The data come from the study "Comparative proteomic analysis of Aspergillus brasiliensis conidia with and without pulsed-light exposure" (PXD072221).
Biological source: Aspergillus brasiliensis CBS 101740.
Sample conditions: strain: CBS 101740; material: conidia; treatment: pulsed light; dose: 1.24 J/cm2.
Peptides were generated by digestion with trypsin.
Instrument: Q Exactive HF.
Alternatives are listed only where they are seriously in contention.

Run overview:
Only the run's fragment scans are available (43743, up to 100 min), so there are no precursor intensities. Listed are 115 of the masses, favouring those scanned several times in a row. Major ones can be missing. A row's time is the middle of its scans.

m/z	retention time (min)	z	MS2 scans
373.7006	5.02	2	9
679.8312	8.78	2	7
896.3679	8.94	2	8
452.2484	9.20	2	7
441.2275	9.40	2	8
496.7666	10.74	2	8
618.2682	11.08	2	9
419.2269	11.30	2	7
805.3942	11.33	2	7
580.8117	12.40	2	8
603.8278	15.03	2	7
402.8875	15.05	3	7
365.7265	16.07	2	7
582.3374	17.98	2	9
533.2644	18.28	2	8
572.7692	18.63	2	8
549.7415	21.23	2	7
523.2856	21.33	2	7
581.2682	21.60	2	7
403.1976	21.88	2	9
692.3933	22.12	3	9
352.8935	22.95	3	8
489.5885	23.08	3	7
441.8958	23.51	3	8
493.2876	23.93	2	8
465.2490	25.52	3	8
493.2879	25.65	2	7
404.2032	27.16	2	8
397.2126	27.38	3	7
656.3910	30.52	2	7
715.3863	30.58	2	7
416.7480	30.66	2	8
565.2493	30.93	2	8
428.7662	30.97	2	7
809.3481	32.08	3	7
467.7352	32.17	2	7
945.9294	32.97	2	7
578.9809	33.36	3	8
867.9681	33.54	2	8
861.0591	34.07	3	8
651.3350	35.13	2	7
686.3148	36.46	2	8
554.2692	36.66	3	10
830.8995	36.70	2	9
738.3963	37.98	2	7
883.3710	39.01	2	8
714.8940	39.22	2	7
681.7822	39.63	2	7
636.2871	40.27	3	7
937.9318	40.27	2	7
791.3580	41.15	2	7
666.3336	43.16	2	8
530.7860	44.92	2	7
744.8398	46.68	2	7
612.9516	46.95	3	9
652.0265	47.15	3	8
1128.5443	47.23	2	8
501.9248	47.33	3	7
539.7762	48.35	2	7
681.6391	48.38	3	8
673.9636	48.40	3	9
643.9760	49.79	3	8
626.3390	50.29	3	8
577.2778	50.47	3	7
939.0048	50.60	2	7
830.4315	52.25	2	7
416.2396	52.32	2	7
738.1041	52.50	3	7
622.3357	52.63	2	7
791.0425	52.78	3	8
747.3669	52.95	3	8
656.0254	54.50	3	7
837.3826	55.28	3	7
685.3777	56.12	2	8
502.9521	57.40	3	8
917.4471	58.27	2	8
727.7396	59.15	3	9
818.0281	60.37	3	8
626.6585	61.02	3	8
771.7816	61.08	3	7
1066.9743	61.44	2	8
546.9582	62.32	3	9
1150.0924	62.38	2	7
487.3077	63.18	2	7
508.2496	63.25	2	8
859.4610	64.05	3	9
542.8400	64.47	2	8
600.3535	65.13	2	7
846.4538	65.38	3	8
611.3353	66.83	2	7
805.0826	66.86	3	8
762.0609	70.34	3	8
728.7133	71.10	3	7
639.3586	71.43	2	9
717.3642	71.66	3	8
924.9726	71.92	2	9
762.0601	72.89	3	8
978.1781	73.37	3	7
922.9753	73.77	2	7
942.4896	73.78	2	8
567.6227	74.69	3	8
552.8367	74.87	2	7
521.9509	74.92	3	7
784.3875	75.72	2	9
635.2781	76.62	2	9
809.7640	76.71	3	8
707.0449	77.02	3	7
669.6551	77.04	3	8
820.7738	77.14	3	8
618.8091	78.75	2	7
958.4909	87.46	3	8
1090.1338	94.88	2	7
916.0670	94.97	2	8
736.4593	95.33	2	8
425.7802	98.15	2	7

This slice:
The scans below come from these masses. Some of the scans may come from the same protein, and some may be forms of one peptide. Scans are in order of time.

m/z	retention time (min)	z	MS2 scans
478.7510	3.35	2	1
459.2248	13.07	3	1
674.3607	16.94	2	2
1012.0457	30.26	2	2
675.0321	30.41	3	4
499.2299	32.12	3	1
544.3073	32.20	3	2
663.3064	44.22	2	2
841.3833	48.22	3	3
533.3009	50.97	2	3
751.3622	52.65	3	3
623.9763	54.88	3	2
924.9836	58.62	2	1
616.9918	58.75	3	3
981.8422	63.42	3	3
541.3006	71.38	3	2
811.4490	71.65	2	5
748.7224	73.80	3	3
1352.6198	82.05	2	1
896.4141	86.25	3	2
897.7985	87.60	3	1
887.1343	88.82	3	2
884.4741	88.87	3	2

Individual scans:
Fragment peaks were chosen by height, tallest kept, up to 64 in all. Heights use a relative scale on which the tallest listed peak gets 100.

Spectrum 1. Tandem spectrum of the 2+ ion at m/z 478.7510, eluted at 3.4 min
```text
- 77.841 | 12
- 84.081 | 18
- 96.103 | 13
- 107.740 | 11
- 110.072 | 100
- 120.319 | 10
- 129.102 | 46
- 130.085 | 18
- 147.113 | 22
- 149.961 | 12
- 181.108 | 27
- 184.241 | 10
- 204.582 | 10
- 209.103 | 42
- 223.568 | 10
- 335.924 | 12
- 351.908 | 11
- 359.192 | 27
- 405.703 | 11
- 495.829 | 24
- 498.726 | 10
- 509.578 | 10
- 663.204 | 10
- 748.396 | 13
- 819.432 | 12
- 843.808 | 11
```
Best candidate: HAFKNPDK 0.98
Source protein: Acetyl-coenzyme A synthetase (ASPBRDRAFT_43884, A0A1L9UH34)
Annotation: imm(K-NH3) at 84.081 | imm(H) at 110.072 | y1-H2O at 129.102 | y1-NH3 at 130.085 | y1 at 147.113 | a2 at 181.108 | b2 at 209.103 | y3 at 359.192 | y6 at 748.396 | y7 at 819.432

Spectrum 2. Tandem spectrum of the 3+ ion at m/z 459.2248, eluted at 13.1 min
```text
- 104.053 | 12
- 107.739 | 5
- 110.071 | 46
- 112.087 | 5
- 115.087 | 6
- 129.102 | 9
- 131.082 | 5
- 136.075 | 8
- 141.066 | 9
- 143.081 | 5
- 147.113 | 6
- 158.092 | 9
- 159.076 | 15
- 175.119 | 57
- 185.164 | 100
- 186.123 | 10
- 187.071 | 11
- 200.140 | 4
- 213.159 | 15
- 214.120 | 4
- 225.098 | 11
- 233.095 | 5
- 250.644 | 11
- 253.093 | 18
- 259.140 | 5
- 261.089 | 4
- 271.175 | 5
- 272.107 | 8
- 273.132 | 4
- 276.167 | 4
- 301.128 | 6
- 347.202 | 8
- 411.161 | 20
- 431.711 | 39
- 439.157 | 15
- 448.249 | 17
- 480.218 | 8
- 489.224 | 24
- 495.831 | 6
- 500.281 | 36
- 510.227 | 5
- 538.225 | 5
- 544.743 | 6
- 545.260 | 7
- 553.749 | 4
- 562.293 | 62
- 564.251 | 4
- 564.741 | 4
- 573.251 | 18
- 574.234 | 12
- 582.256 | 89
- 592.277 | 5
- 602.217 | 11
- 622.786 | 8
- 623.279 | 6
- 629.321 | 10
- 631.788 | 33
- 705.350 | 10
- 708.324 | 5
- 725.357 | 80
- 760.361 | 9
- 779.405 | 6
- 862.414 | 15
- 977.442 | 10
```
Best candidate: IVGEDHYNTATR 0.99
Source protein: ATP synthase subunit beta (ASPBRDRAFT_228390, A0A1L9UZR1)
Annotation: imm(H) at 110.071 | imm(R-NH3) at 112.087 | imm(Y) at 136.075 | y1-NH3 at 158.092 | GE-CO internal at 159.076 | y1 at 175.119 | a2 at 185.164 | GE internal at 187.071 | b2 at 213.159 | DH-CO internal at 225.098 | DH internal at 253.093 | y2-NH3 at 259.140 | HY-CO internal at 273.132 | y2 at 276.167 | HY internal at 301.128 | y3 at 347.202 | y7 2+ at 431.711 | GEDH internal at 439.157 | y4 at 448.249 | y8-H2O 2+ at 480.218 | y8 2+ at 489.224 | y9-H2O 2+ at 544.743 | y9 2+ at 553.749 | y5 at 562.293 | y10-H2O 2+ at 573.251 | y10 2+ at 582.256 | b11-H2O 2+ at 592.277 | y11-H2O 2+ at 622.786 | y11-NH3 2+ at 623.279 | y11 2+ at 631.788 | y6-NH3 at 708.324 | y6 at 725.357 | y7 at 862.414 | y8 at 977.442

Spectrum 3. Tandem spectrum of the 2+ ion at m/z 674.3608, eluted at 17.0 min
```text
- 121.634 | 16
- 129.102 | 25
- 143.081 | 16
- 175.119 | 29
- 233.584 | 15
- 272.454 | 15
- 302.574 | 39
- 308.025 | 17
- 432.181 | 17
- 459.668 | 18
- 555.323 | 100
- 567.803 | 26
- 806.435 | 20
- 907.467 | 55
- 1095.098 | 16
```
Best candidate: AAAGGLTGGHPPSVR 0.90
Source protein: Uncharacterized protein (ASPBRDRAFT_207452, A0A1L9UKI8)
Annotation: b2 at 143.081 | y1 at 175.119 | y5 at 555.323 | y12 2+ at 567.803 | y8 at 806.435 | y9 at 907.467

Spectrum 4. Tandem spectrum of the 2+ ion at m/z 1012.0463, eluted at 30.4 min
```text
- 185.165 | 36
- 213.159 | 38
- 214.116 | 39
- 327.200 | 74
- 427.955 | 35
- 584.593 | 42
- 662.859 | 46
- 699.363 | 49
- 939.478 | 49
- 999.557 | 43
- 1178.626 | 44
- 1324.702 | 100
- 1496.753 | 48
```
Best candidate: IVNVTGDPIDERGPVKADK 0.90
Source protein: ATP synthase subunit beta (ASPBRDRAFT_228390, A0A1L9UZR1)
Annotation: a2 at 185.165 | b2 at 213.159 | VN internal at 214.116 | b3 at 327.200 | y12 2+ at 662.859 | b7 at 699.363 | y9 at 999.557 | y12 at 1324.702 | y14 at 1496.753

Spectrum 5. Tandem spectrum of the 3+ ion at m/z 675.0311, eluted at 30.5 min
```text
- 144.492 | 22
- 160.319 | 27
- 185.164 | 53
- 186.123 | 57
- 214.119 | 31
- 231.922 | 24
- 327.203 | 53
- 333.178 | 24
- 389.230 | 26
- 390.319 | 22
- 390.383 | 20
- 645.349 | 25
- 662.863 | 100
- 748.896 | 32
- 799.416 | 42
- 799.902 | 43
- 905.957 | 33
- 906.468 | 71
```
Best candidate: IVNVTGDPIDERGPVKADK 0.90
Source protein: ATP synthase subunit beta (ASPBRDRAFT_228390, A0A1L9UZR1)
Annotation: a2 at 185.164 | VN-CO internal at 186.123 | VN internal at 214.119 | b3 at 327.203 | y3 at 333.178 | y12 2+ at 662.863 | y14 2+ at 748.896 | y15 2+ at 799.416 | y17 2+ at 905.957

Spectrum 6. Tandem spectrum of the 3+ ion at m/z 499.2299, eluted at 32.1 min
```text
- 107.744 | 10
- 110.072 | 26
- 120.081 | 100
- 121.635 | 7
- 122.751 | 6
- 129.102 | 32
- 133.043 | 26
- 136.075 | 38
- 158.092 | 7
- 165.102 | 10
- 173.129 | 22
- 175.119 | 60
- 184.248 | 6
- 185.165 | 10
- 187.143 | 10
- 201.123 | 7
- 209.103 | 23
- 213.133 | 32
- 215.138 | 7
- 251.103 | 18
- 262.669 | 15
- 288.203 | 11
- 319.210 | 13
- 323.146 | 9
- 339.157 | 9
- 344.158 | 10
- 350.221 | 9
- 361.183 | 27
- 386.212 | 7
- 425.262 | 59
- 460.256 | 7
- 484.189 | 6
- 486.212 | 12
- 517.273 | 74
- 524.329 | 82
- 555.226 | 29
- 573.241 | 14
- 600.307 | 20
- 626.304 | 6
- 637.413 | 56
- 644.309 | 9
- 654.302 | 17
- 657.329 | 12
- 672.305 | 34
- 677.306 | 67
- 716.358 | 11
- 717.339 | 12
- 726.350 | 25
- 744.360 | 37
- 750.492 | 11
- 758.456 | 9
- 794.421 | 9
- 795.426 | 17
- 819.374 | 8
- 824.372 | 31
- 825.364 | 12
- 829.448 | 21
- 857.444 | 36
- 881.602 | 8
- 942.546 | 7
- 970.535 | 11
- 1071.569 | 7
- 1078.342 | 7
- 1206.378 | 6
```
Best candidate: AHGGYSVFC[Carbamidomethyl]GVGER 0.99
Source protein: ATP synthase subunit beta (ASPBRDRAFT_228390, A0A1L9UZR1)
Annotation: imm(H) at 110.072 | imm(F) at 120.081 | imm(C(cam)) at 133.043 | imm(Y) at 136.075 | y1-NH3 at 158.092 | y1 at 175.119 | b2 at 209.103 | YS internal at 251.103 | b4 at 323.146 | y6 2+ at 339.157 | y3-NH3 at 344.158 | y3 at 361.183 | y4 at 460.256 | b5 at 486.212 | y5 at 517.273 | b6-H2O at 555.226 | b6 at 573.241 | b7-H2O at 654.302 | b7 at 672.305 | y6 at 677.306 | b8 at 819.374 | y7 at 824.372
Apparently also in the isolation window: TRQVDGSLLVHIR [z=3] - y2 at 288.203 | b3 at 386.212 | y3 at 425.262 | y4 at 524.329 | b5 at 600.307 | y5 at 637.413 | b6 at 657.329 | b7 at 744.360 | b8 at 857.444 | b9 at 970.535

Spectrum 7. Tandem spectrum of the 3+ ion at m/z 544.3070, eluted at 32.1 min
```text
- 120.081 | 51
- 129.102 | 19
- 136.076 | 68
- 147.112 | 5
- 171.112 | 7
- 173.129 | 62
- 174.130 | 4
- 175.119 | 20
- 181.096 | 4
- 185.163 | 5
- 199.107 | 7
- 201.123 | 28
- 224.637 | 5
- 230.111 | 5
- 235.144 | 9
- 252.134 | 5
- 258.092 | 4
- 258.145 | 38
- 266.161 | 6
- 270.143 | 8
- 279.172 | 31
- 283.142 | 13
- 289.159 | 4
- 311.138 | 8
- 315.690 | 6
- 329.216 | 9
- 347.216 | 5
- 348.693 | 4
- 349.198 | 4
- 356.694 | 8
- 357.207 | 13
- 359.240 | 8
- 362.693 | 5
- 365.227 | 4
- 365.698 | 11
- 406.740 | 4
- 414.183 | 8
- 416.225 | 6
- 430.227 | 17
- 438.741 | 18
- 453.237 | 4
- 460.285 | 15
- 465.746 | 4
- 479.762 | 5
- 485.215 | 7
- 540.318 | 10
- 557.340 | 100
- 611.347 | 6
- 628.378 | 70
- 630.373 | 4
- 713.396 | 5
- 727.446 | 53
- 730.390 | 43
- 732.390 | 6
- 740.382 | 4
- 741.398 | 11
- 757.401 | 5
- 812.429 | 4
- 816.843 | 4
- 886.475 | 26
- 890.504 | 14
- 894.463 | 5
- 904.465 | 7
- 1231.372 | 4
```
Best candidate: HKVTQFYVAPTALR 0.99
Source protein: Acetyl-coenzyme A synthetase (ASPBRDRAFT_43884, A0A1L9UH34)
Annotation: imm(F) at 120.081 | imm(Y) at 136.076 | VA internal at 171.112 | VT-CO internal at 173.129 | VT-CO internal iso1 at 174.130 | y1 at 175.119 | PT-H2O internal at 181.096 | PT internal at 199.107 | VT internal at 201.123 | b4-H2O 2+ at 224.637 | TQ internal at 230.111 | APT-H2O internal at 252.134 | b2 at 266.161 | APT internal at 270.143 | y5 2+ at 279.172 | FY-CO internal at 283.142 | b5-NH3 2+ at 289.159 | FY internal at 311.138 | KVT internal at 329.216 | b3-H2O at 347.216 | y3 at 359.240 | b6-NH3 2+ at 362.693 | b3 at 365.227 | y4 at 460.285 | y5-NH3 at 540.318 | y5 at 557.340 | y6-NH3 at 611.347 | y6 at 628.378 | y7 at 727.446 | b6 at 741.398 | y8 at 890.504 | b7 at 904.465

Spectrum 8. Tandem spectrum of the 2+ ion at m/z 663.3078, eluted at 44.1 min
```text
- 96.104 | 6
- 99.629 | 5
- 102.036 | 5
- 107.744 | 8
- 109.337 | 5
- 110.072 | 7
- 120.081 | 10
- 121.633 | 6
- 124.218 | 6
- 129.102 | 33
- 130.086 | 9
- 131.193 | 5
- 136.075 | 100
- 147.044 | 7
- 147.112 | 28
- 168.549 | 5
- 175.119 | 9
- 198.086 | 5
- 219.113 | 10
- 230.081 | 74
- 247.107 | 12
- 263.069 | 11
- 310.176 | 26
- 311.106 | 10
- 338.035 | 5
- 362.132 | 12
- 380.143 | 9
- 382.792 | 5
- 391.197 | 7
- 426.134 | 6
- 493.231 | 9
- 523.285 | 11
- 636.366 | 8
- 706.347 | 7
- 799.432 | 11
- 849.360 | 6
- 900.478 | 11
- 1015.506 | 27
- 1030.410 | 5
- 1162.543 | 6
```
Best candidate: YM[Oxidation]DTYLNVYK 0.99
Source protein: Acetyl-coenzyme A synthetase (ASPBRDRAFT_43884, A0A1L9UH34)
Annotation: y1-H2O at 129.102 | y1-NH3 at 130.086 | imm(Y) at 136.075 | y1 at 147.112 | b2-CH4SO at 247.107 | M[Oxidation]D internal at 263.069 | y2 at 310.176 | b2 at 311.106 | b3-CH4SO at 362.132 | DTY internal at 380.143 | YLN internal at 391.197 | b3 at 426.134 | DTYL internal at 493.231 | y4 at 523.285 | y5 at 636.366 | y6 at 799.432 | y7 at 900.478 | y8 at 1015.506 | y9 at 1162.543

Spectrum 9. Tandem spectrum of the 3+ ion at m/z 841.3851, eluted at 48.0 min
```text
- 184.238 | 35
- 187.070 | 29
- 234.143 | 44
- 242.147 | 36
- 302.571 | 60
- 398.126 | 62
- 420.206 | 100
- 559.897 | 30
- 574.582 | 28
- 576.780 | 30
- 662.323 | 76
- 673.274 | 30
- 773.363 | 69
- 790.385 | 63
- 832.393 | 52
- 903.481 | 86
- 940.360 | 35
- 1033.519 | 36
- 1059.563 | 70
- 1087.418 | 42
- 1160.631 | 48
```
Best candidate: EGNDLYHEM[Oxidation]QETGVIQLEGESK 0.90
Source protein: ATP synthase subunit beta (ASPBRDRAFT_228390, A0A1L9UZR1)
Annotation: b2 at 187.070 | y2 at 234.143 | IQ internal at 242.147 | b4-H2O at 398.126 | y4 at 420.206 | y6 at 662.323 | y7-NH3 at 773.363 | y7 at 790.385 | y8 at 903.481 | b8-H2O at 940.360 | y10 at 1059.563 | b9-H2O at 1087.418 | y11 at 1160.631

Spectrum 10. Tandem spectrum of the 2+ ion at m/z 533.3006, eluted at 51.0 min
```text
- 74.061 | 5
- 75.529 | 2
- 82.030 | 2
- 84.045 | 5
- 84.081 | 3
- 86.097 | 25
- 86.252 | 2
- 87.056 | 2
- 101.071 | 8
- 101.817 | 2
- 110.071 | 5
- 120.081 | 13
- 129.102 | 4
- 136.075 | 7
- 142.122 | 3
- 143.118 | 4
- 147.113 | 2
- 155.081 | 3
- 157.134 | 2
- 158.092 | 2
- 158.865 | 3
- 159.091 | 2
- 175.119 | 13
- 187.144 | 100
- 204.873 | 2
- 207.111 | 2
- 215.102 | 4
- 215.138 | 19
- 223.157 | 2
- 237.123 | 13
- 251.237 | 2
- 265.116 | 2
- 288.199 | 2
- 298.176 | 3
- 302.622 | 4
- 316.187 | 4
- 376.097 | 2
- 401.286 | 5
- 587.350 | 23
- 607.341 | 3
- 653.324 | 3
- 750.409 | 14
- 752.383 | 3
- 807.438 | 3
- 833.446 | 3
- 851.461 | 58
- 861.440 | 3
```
Best candidate: TITYGELLR 0.99
Source protein: Acetyl-coenzyme A synthetase (ASPBRDRAFT_43884, A0A1L9UH34)
Annotation: a1 at 74.061 | imm(E-H2O) at 84.045 | imm(L/I) at 86.097 | imm(Y) at 136.075 | y1-NH3 at 158.092 | y1 at 175.119 | a2 at 187.144 | b2 at 215.138 | TY-CO internal at 237.123 | TY internal at 265.116 | y2 at 288.199 | b3-H2O at 298.176 | b3 at 316.187 | y3 at 401.286 | y5 at 587.350 | y6 at 750.409 | y7-H2O at 833.446 | y7 at 851.461

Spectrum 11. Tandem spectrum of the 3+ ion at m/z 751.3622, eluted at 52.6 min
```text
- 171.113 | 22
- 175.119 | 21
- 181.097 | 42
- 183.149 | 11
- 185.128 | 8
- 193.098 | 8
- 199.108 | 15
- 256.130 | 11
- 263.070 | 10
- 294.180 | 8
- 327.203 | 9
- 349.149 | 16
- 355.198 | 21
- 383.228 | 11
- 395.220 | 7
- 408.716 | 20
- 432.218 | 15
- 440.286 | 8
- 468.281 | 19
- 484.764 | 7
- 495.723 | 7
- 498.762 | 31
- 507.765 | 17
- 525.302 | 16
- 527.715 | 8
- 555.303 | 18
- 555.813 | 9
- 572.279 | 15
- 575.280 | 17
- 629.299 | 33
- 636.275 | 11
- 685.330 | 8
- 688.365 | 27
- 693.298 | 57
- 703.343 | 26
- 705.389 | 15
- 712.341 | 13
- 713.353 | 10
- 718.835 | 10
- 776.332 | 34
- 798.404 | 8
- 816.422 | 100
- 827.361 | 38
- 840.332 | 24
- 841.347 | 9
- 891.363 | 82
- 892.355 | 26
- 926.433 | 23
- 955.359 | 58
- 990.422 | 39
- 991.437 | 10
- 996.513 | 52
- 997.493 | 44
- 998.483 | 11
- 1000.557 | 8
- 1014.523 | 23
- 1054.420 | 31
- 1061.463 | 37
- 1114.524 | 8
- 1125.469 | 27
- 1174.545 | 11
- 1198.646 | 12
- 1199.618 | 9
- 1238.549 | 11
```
Best candidate: IPSAVGYQPTLAVDM[Oxidation]GGM[Oxidation]QER 0.98
Source protein: ATP synthase subunit beta (ASPBRDRAFT_228390, A0A1L9UZR1)
Annotation: AV internal at 171.113 | y1 at 175.119 | PT-H2O internal at 181.097 | a2 at 183.149 | LA internal at 185.128 | PT internal at 199.108 | PSA internal at 256.130 | DM[Oxidation] internal at 263.070 | GYQ internal at 349.149 | PSAV internal at 355.198 | PTLA internal at 383.228 | y3 at 432.218 | a5 at 440.286 | b5 at 468.281 | b6 at 525.302 | y9 2+ at 527.715 | y5-CH4SO at 572.279 | PSAVGY internal at 575.280 | y6-CH4SO at 629.299 | y5 at 636.275 | b7 at 688.365 | y6 at 693.298 | y13 2+ at 718.835 | y7-CH4SO at 776.332 | b8-H2O at 798.404 | b8 at 816.422 | y7 at 840.332 | y8-CH4SO at 891.363 | y8 at 955.359 | b10-H2O at 996.513 | b10-NH3 at 997.493 | b10 at 1014.523 | y9 at 1054.420 | y10-CH4SO at 1061.463 | y10 at 1125.469 | y11-CH4SO at 1174.545 | b12 at 1198.646 | y11 at 1238.549

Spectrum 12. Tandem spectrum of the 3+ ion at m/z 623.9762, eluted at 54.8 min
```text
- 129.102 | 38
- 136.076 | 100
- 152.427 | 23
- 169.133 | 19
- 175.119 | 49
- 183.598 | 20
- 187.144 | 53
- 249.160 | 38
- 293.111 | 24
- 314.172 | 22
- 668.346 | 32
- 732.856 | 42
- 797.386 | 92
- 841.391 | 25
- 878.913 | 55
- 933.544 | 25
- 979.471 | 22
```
Best candidate: LYEESIRSPDTFWAR 0.90
Source protein: Acetyl-coenzyme A synthetase (ASPBRDRAFT_43884, A0A1L9UH34)
Annotation: imm(Y) at 136.076 | y1 at 175.119 | a2 at 249.160 | YE internal at 293.111 | y11 2+ at 668.346 | y12 2+ at 732.856 | y13 2+ at 797.386 | y14 2+ at 878.913 | y8 at 979.471

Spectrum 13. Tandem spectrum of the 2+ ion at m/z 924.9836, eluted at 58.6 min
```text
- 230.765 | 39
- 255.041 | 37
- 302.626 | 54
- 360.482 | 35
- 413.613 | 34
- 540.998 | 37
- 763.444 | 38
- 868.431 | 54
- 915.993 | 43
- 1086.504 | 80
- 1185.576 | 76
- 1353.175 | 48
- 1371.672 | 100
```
Best candidate: IGAVHSVVFAGFSSDSLR 0.60
Source protein: Acetyl-coenzyme A synthetase (ASPBRDRAFT_43884, A0A1L9UH34), if the peptide is right
Annotation: b8 at 763.444 | y17 2+ at 868.431 | prec-H2O 2+ at 915.993 | y10 at 1086.504 | y11 at 1185.576 | y13 at 1371.672

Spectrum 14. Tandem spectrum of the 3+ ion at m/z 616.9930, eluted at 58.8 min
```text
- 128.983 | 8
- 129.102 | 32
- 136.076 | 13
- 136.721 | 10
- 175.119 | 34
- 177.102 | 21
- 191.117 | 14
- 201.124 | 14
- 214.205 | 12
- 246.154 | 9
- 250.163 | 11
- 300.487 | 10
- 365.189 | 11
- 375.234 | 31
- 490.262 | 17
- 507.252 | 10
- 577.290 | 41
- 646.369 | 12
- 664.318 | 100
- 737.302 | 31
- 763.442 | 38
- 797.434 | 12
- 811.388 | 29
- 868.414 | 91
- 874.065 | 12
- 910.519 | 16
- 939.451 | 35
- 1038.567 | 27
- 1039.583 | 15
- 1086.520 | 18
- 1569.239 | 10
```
Best candidate: IGAVHSVVFAGFSSDSLR 0.99
Source protein: Acetyl-coenzyme A synthetase (ASPBRDRAFT_43884, A0A1L9UH34)
Annotation: y1 at 175.119 | SL internal at 201.124 | GAVH internal at 365.189 | y3 at 375.234 | y4 at 490.262 | y5 at 577.290 | b7-H2O at 646.369 | y6 at 664.318 | b8 at 763.442 | y7 at 811.388 | y8 at 868.414 | b9 at 910.519 | y9 at 939.451 | b11 at 1038.567 | y10 at 1086.520

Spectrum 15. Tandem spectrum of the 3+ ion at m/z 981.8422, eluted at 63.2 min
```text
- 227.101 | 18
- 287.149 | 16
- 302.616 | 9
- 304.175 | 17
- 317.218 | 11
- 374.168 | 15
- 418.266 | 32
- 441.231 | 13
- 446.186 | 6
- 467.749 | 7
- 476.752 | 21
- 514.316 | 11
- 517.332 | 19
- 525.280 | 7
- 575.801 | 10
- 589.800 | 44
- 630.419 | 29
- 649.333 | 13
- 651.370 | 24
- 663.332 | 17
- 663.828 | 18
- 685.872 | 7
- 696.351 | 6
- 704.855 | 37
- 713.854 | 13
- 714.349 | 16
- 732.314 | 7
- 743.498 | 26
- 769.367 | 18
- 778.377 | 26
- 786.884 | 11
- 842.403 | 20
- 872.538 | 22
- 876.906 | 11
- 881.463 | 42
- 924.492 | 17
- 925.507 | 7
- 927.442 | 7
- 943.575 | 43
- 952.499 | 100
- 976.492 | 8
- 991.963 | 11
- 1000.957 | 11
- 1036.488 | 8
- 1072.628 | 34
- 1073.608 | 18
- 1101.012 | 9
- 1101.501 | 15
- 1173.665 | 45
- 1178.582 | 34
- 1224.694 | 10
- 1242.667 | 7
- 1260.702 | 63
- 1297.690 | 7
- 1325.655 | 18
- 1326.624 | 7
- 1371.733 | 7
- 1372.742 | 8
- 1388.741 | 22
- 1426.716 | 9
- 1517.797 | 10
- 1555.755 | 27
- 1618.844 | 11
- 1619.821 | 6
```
Best candidate: FRPIHTEAPEFTEQSTEAEILVTGIK 0.99
Source protein: ATP synthase subunit beta (ASPBRDRAFT_228390, A0A1L9UZR1)
Annotation: PE internal at 227.101 | b2-NH3 at 287.149 | b2 at 304.175 | y3 at 317.218 | PEF internal at 374.168 | y4 at 418.266 | b7 2+ at 441.231 | TEQS internal at 446.186 | b8-H2O 2+ at 467.749 | b8 2+ at 476.752 | b4 at 514.316 | y5 at 517.332 | b9 2+ at 525.280 | b10 2+ at 589.800 | y6 at 630.419 | b5 at 651.370 | b11 2+ at 663.332 | b11 2+ iso1 at 663.828 | y13-H2O 2+ at 685.872 | b12-H2O 2+ at 704.855 | b12 2+ at 713.854 | b12 2+ iso1 at 714.349 | PEFTEQ internal at 732.314 | y7 at 743.498 | b13-H2O 2+ at 769.367 | b13 2+ at 778.377 | b14 2+ at 842.403 | y8 at 872.538 | b15-H2O 2+ at 876.906 | b7 at 881.463 | b16-H2O 2+ at 927.442 | y9 at 943.575 | b8 at 952.499 | b17-H2O 2+ at 991.963 | b17 2+ at 1000.957 | b18 2+ at 1036.488 | y10 at 1072.628 | b19 2+ at 1101.012 | y11 at 1173.665 | b10 at 1178.582 | y12 at 1260.702 | b11 at 1325.655 | y13-NH3 at 1371.733 | y13-NH3 iso1 at 1372.742 | y13 at 1388.741 | b12 at 1426.716 | y14 at 1517.797 | b13 at 1555.755 | y15 at 1618.844

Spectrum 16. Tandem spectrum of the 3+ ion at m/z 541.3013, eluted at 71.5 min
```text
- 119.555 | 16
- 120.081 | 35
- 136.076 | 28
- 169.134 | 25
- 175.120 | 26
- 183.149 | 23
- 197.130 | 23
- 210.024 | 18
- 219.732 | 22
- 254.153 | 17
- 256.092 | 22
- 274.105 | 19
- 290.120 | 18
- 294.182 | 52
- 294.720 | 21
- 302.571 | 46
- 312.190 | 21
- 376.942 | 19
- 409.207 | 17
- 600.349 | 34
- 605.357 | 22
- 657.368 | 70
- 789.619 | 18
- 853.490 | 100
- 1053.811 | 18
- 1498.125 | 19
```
Best candidate: DTGAPITIPVGPGTLGR 0.90
Source protein: ATP synthase subunit beta (ASPBRDRAFT_228390, A0A1L9UZR1)
Annotation: y1 at 175.120 | PVG internal at 254.153 | b3-H2O at 256.092 | b3 at 274.105 | y6 at 600.349 | y7 at 657.368 | y9 at 853.490

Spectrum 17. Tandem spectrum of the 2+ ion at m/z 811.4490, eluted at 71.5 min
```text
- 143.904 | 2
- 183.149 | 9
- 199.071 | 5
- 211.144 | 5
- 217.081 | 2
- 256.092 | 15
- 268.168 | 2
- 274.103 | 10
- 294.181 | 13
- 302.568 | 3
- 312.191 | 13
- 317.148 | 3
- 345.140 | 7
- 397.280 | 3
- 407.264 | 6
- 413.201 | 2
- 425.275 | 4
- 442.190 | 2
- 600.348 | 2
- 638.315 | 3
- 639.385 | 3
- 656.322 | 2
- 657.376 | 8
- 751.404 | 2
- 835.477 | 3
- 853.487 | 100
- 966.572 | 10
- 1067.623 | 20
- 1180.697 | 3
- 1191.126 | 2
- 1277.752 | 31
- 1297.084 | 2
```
Same neutral mass as scan 16, in a different charge state and at about the same time. Recurring here: scan 16's b3, y6, y7 and y9.
Best candidate: DTGAPITIPVGPGTLGR 0.99
Source protein: ATP synthase subunit beta (ASPBRDRAFT_228390, A0A1L9UZR1)
Annotation: PI-CO internal at 183.149 | b2-H2O at 199.071 | PI internal at 211.144 | b2 at 217.081 | b3-H2O at 256.092 | b3 at 274.103 | PIT-H2O internal at 294.181 | PIT internal at 312.191 | a4 at 317.148 | b4 at 345.140 | PITI internal at 425.275 | b5 at 442.190 | y6 at 600.348 | b7-H2O at 638.315 | y13 2+ at 639.385 | b7 at 656.322 | y7 at 657.376 | b8-H2O at 751.404 | y9-H2O at 835.477 | y9 at 853.487 | y10 at 966.572 | y11 at 1067.623 | y12 at 1180.697 | y13 at 1277.752

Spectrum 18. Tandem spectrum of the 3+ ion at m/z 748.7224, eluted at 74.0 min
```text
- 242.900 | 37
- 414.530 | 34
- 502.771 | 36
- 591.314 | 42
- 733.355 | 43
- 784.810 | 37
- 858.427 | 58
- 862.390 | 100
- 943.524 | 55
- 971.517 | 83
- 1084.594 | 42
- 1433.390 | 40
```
Best candidate: FEGDKLPAILNAIETENGGQK 0.90
Source protein: ATP synthase subunit beta (ASPBRDRAFT_228390, A0A1L9UZR1)
Annotation: b11-NH3 2+ at 591.314 | y7 at 733.355 | b8 at 858.427 | y8 at 862.390 | a9 at 943.524 | b9 at 971.517 | b10 at 1084.594

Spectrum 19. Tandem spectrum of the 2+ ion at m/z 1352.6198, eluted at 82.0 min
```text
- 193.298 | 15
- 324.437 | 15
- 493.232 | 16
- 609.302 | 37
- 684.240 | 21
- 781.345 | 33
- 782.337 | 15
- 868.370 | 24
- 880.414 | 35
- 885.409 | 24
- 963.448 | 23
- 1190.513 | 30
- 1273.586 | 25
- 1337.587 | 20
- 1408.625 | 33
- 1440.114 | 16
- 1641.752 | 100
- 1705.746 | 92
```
Best candidate: AIINGEGDDLPEAAFYM[Oxidation]VGDFESAR with an M+1 precursor 0.90
Source protein: ATP synthase subunit beta (ASPBRDRAFT_228390, A0A1L9UZR1)
Annotation: y5 at 609.302 | y7 at 781.345 | b9-NH3 at 868.370 | y8 at 880.414 | b9 at 885.409 | y9-CH4SO at 963.448 | y10 at 1190.513 | y11-CH4SO at 1273.586 | y11 at 1337.587 | y12 at 1408.625 | y15-CH4SO at 1641.752 | y15 at 1705.746

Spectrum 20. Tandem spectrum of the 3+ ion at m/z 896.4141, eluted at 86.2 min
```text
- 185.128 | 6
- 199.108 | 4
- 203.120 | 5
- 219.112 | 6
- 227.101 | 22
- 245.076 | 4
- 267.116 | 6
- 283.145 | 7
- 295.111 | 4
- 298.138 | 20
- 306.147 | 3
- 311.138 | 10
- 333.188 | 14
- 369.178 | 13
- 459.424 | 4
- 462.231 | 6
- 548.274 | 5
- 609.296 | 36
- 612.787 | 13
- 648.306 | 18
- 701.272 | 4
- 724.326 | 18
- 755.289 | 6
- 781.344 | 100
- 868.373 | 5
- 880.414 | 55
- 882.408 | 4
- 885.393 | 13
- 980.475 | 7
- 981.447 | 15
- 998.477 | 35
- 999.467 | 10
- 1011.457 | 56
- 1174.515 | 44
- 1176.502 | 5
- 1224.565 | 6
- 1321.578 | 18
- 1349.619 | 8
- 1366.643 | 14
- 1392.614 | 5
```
Best candidate: AIINGEGDDLPEAAFYMVGDFESAR 0.99
Source protein: ATP synthase subunit beta (ASPBRDRAFT_228390, A0A1L9UZR1)
Annotation: b2 at 185.128 | PE-CO internal at 199.108 | AF internal at 219.112 | PE internal at 227.101 | YM-CO internal at 267.116 | FY-CO internal at 283.145 | YM internal at 295.111 | PEA internal at 298.138 | FY internal at 311.138 | y3 at 333.188 | PEAA internal at 369.178 | y4 at 462.231 | y5 at 609.296 | y6 at 724.326 | y7 at 781.344 | b9-NH3 at 868.373 | y8 at 880.414 | b9 at 885.393 | b10-H2O at 980.475 | b10-NH3 at 981.447 | b10 at 998.477 | y9 at 1011.457 | y10 at 1174.515 | b12 at 1224.565 | y11 at 1321.578 | b14-NH3 at 1349.619 | b14 at 1366.643 | y12 at 1392.614

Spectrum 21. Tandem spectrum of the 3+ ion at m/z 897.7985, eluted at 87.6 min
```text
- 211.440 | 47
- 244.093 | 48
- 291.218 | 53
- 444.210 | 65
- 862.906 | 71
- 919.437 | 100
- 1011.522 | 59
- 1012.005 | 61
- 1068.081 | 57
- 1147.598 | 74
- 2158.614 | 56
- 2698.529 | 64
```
Best candidate: SLQDIIAILGM[Dioxidation]DELSEADKLTVER 0.35
Source protein: ATP synthase subunit beta (ASPBRDRAFT_228390, A0A1L9UZR1), if the peptide is right
Annotation: QD internal at 244.093 | b4 at 444.210 | y15 2+ at 862.906 | y10 at 1147.598

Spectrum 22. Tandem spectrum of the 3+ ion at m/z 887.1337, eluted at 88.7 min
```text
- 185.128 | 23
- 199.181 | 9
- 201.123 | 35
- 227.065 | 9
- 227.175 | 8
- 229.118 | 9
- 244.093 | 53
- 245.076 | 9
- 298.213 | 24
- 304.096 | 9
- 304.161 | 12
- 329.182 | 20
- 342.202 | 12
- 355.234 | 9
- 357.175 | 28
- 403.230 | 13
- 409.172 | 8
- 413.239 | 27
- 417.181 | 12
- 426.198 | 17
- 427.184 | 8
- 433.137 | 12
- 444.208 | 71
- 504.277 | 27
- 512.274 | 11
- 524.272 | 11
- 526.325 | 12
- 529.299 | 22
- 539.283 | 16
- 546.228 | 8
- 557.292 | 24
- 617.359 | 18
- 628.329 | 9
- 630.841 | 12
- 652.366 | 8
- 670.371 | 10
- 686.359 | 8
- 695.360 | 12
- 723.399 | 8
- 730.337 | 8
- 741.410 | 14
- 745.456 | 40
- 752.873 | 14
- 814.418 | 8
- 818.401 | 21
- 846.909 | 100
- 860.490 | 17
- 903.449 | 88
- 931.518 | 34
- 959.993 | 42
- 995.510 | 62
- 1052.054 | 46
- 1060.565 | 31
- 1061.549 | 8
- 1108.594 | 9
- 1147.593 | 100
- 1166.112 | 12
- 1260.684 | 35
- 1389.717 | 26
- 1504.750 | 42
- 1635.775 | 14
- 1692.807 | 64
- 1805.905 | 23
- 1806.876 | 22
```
Best candidate: SLQDIIAILGMDELSEADKLTVER 0.99
Source protein: ATP synthase subunit beta (ASPBRDRAFT_228390, A0A1L9UZR1)
Annotation: IA internal at 185.128 | II-CO internal at 199.181 | b2 at 201.123 | DE-H2O internal at 227.065 | II internal at 227.175 | DI internal at 229.118 | QD internal at 244.093 | DE internal at 245.076 | IIA internal at 298.213 | GMD internal at 304.096 | y2 at 304.161 | b3 at 329.182 | DII internal at 342.202 | AILG internal at 355.234 | LQD internal at 357.175 | y3 at 403.230 | DIIA internal at 413.239 | LGMD internal at 417.181 | b4-H2O at 426.198 | b4-NH3 at 427.184 | GMDE internal at 433.137 | b4 at 444.208 | y4 at 504.277 | a5 at 529.299 | b5-H2O at 539.283 | b5 at 557.292 | y5 at 617.359 | y11 2+ at 630.841 | b6-H2O at 652.366 | b6 at 670.371 | y12-H2O 2+ at 686.359 | y12 2+ at 695.360 | b7-H2O at 723.399 | b7 at 741.410 | y6 at 745.456 | y13 2+ at 752.873 | y14 2+ at 818.401 | y15 2+ at 846.909 | y7 at 860.490 | y16 2+ at 903.449 | y8 at 931.518 | y17 2+ at 959.993 | y18 2+ at 995.510 | y19 2+ at 1052.054 | y9 at 1060.565 | y20 2+ at 1108.594 | y10 at 1147.593 | y21 2+ at 1166.112 | y11 at 1260.684 | y12 at 1389.717 | y13 at 1504.750 | y14 at 1635.775 | y15 at 1692.807 | y16 at 1805.905

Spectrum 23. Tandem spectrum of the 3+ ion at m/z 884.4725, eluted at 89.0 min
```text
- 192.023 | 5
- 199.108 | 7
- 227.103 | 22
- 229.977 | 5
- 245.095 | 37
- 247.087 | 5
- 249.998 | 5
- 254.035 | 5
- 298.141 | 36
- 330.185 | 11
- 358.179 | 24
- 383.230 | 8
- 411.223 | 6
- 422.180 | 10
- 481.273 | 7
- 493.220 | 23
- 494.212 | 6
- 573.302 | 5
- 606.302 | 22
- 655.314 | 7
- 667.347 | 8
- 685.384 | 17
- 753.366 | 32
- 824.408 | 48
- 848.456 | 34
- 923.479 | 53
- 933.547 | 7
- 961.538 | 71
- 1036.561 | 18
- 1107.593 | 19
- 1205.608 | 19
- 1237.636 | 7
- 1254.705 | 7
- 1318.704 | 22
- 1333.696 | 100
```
Best candidate: KGDTVAIYLPM[Oxidation]IPEAIVAFLAC[Carbamidomethyl]SR 0.99
Source protein: Acetyl-coenzyme A synthetase (ASPBRDRAFT_43884, A0A1L9UH34)
Annotation: PE-CO internal at 199.108 | PE internal at 227.103 | PM[Oxidation] internal at 245.095 | PEA internal at 298.141 | LPM[Oxidation] internal at 358.179 | IPEA internal at 411.223 | y3 at 422.180 | b9 2+ at 481.273 | y4 at 493.220 | y5 at 606.302 | PM[Oxidation]IPEA internal at 655.314 | y12 2+ at 667.347 | b7 at 685.384 | y6 at 753.366 | y7 at 824.408 | b8 at 848.456 | y8 at 923.479 | b9 at 961.538 | y9 at 1036.561 | y10 at 1107.593 | b11 at 1205.608 | b12-CH4SO at 1254.705 | b12 at 1318.704 | y12 at 1333.696

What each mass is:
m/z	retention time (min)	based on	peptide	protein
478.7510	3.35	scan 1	HAFKNPDK	Acetyl-coenzyme A synthetase (A0A1L9UH34)
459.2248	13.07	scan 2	IVGEDHYNTATR	ATP synthase subunit beta (A0A1L9UZR1)
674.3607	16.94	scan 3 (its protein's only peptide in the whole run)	AAAGGLTGGHPPSVR	Uncharacterized protein (A0A1L9UKI8) (rests on one peptide)
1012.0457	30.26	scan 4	IVNVTGDPIDERGPVKADK	ATP synthase subunit beta (A0A1L9UZR1)
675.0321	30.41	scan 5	IVNVTGDPIDERGPVKADK	ATP synthase subunit beta (A0A1L9UZR1)
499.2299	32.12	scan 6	AHGGYSVFC[Carbamidomethyl]GVGER	ATP synthase subunit beta (A0A1L9UZR1)
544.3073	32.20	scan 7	HKVTQFYVAPTALR	Acetyl-coenzyme A synthetase (A0A1L9UH34)
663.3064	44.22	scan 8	YM[Oxidation]DTYLNVYK	Acetyl-coenzyme A synthetase (A0A1L9UH34)
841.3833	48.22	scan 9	EGNDLYHEM[Oxidation]QETGVIQLEGESK	ATP synthase subunit beta (A0A1L9UZR1)
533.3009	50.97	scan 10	TITYGELLR	Acetyl-coenzyme A synthetase (A0A1L9UH34)
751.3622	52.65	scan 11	IPSAVGYQPTLAVDM[Oxidation]GGM[Oxidation]QER	ATP synthase subunit beta (A0A1L9UZR1)
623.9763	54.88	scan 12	LYEESIRSPDTFWAR	Acetyl-coenzyme A synthetase (A0A1L9UH34)
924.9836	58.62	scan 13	IGAVHSVVFAGFSSDSLR (uncertain)	Acetyl-coenzyme A synthetase (A0A1L9UH34), if the peptide is right
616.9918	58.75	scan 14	IGAVHSVVFAGFSSDSLR	Acetyl-coenzyme A synthetase (A0A1L9UH34)
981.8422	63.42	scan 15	FRPIHTEAPEFTEQSTEAEILVTGIK	ATP synthase subunit beta (A0A1L9UZR1)
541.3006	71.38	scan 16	DTGAPITIPVGPGTLGR	ATP synthase subunit beta (A0A1L9UZR1)
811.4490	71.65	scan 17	DTGAPITIPVGPGTLGR	ATP synthase subunit beta (A0A1L9UZR1)
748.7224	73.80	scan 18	FEGDKLPAILNAIETENGGQK	ATP synthase subunit beta (A0A1L9UZR1)
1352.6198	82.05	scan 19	AIINGEGDDLPEAAFYM[Oxidation]VGDFESAR with an M+1 precursor	ATP synthase subunit beta (A0A1L9UZR1)
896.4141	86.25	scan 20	AIINGEGDDLPEAAFYMVGDFESAR	ATP synthase subunit beta (A0A1L9UZR1)
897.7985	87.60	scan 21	SLQDIIAILGM[Dioxidation]DELSEADKLTVER (only a guess)	ATP synthase subunit beta (A0A1L9UZR1), if the peptide is right
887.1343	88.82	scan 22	SLQDIIAILGMDELSEADKLTVER	ATP synthase subunit beta (A0A1L9UZR1)
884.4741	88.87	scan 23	KGDTVAIYLPM[Oxidation]IPEAIVAFLAC[Carbamidomethyl]SR	Acetyl-coenzyme A synthetase (A0A1L9UH34)

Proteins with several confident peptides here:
- Scans 1, 7, 8, 10, 12, 14 and 23: 7 peptides of Acetyl-coenzyme A synthetase (ASPBRDRAFT_43884, A0A1L9UH34). These scans cover residues 48-62, 105-112, 127-135, 151-192, 367-380 and 503-512 of its 670 residues. Scan 13 may belong here too.
- Scans 2, 4, 5, 6, 9, 11, 15, 16, 17, 18, 19, 20 and 22: 10 peptides of ATP synthase subunit beta (ASPBRDRAFT_228390, A0A1L9UZR1). These scans cover residues 62-82, 115-176, 214-227, 230-251, 312-332, 399-410, 420-443 and 480-504 of its 518 residues. Scan 21 may belong here too.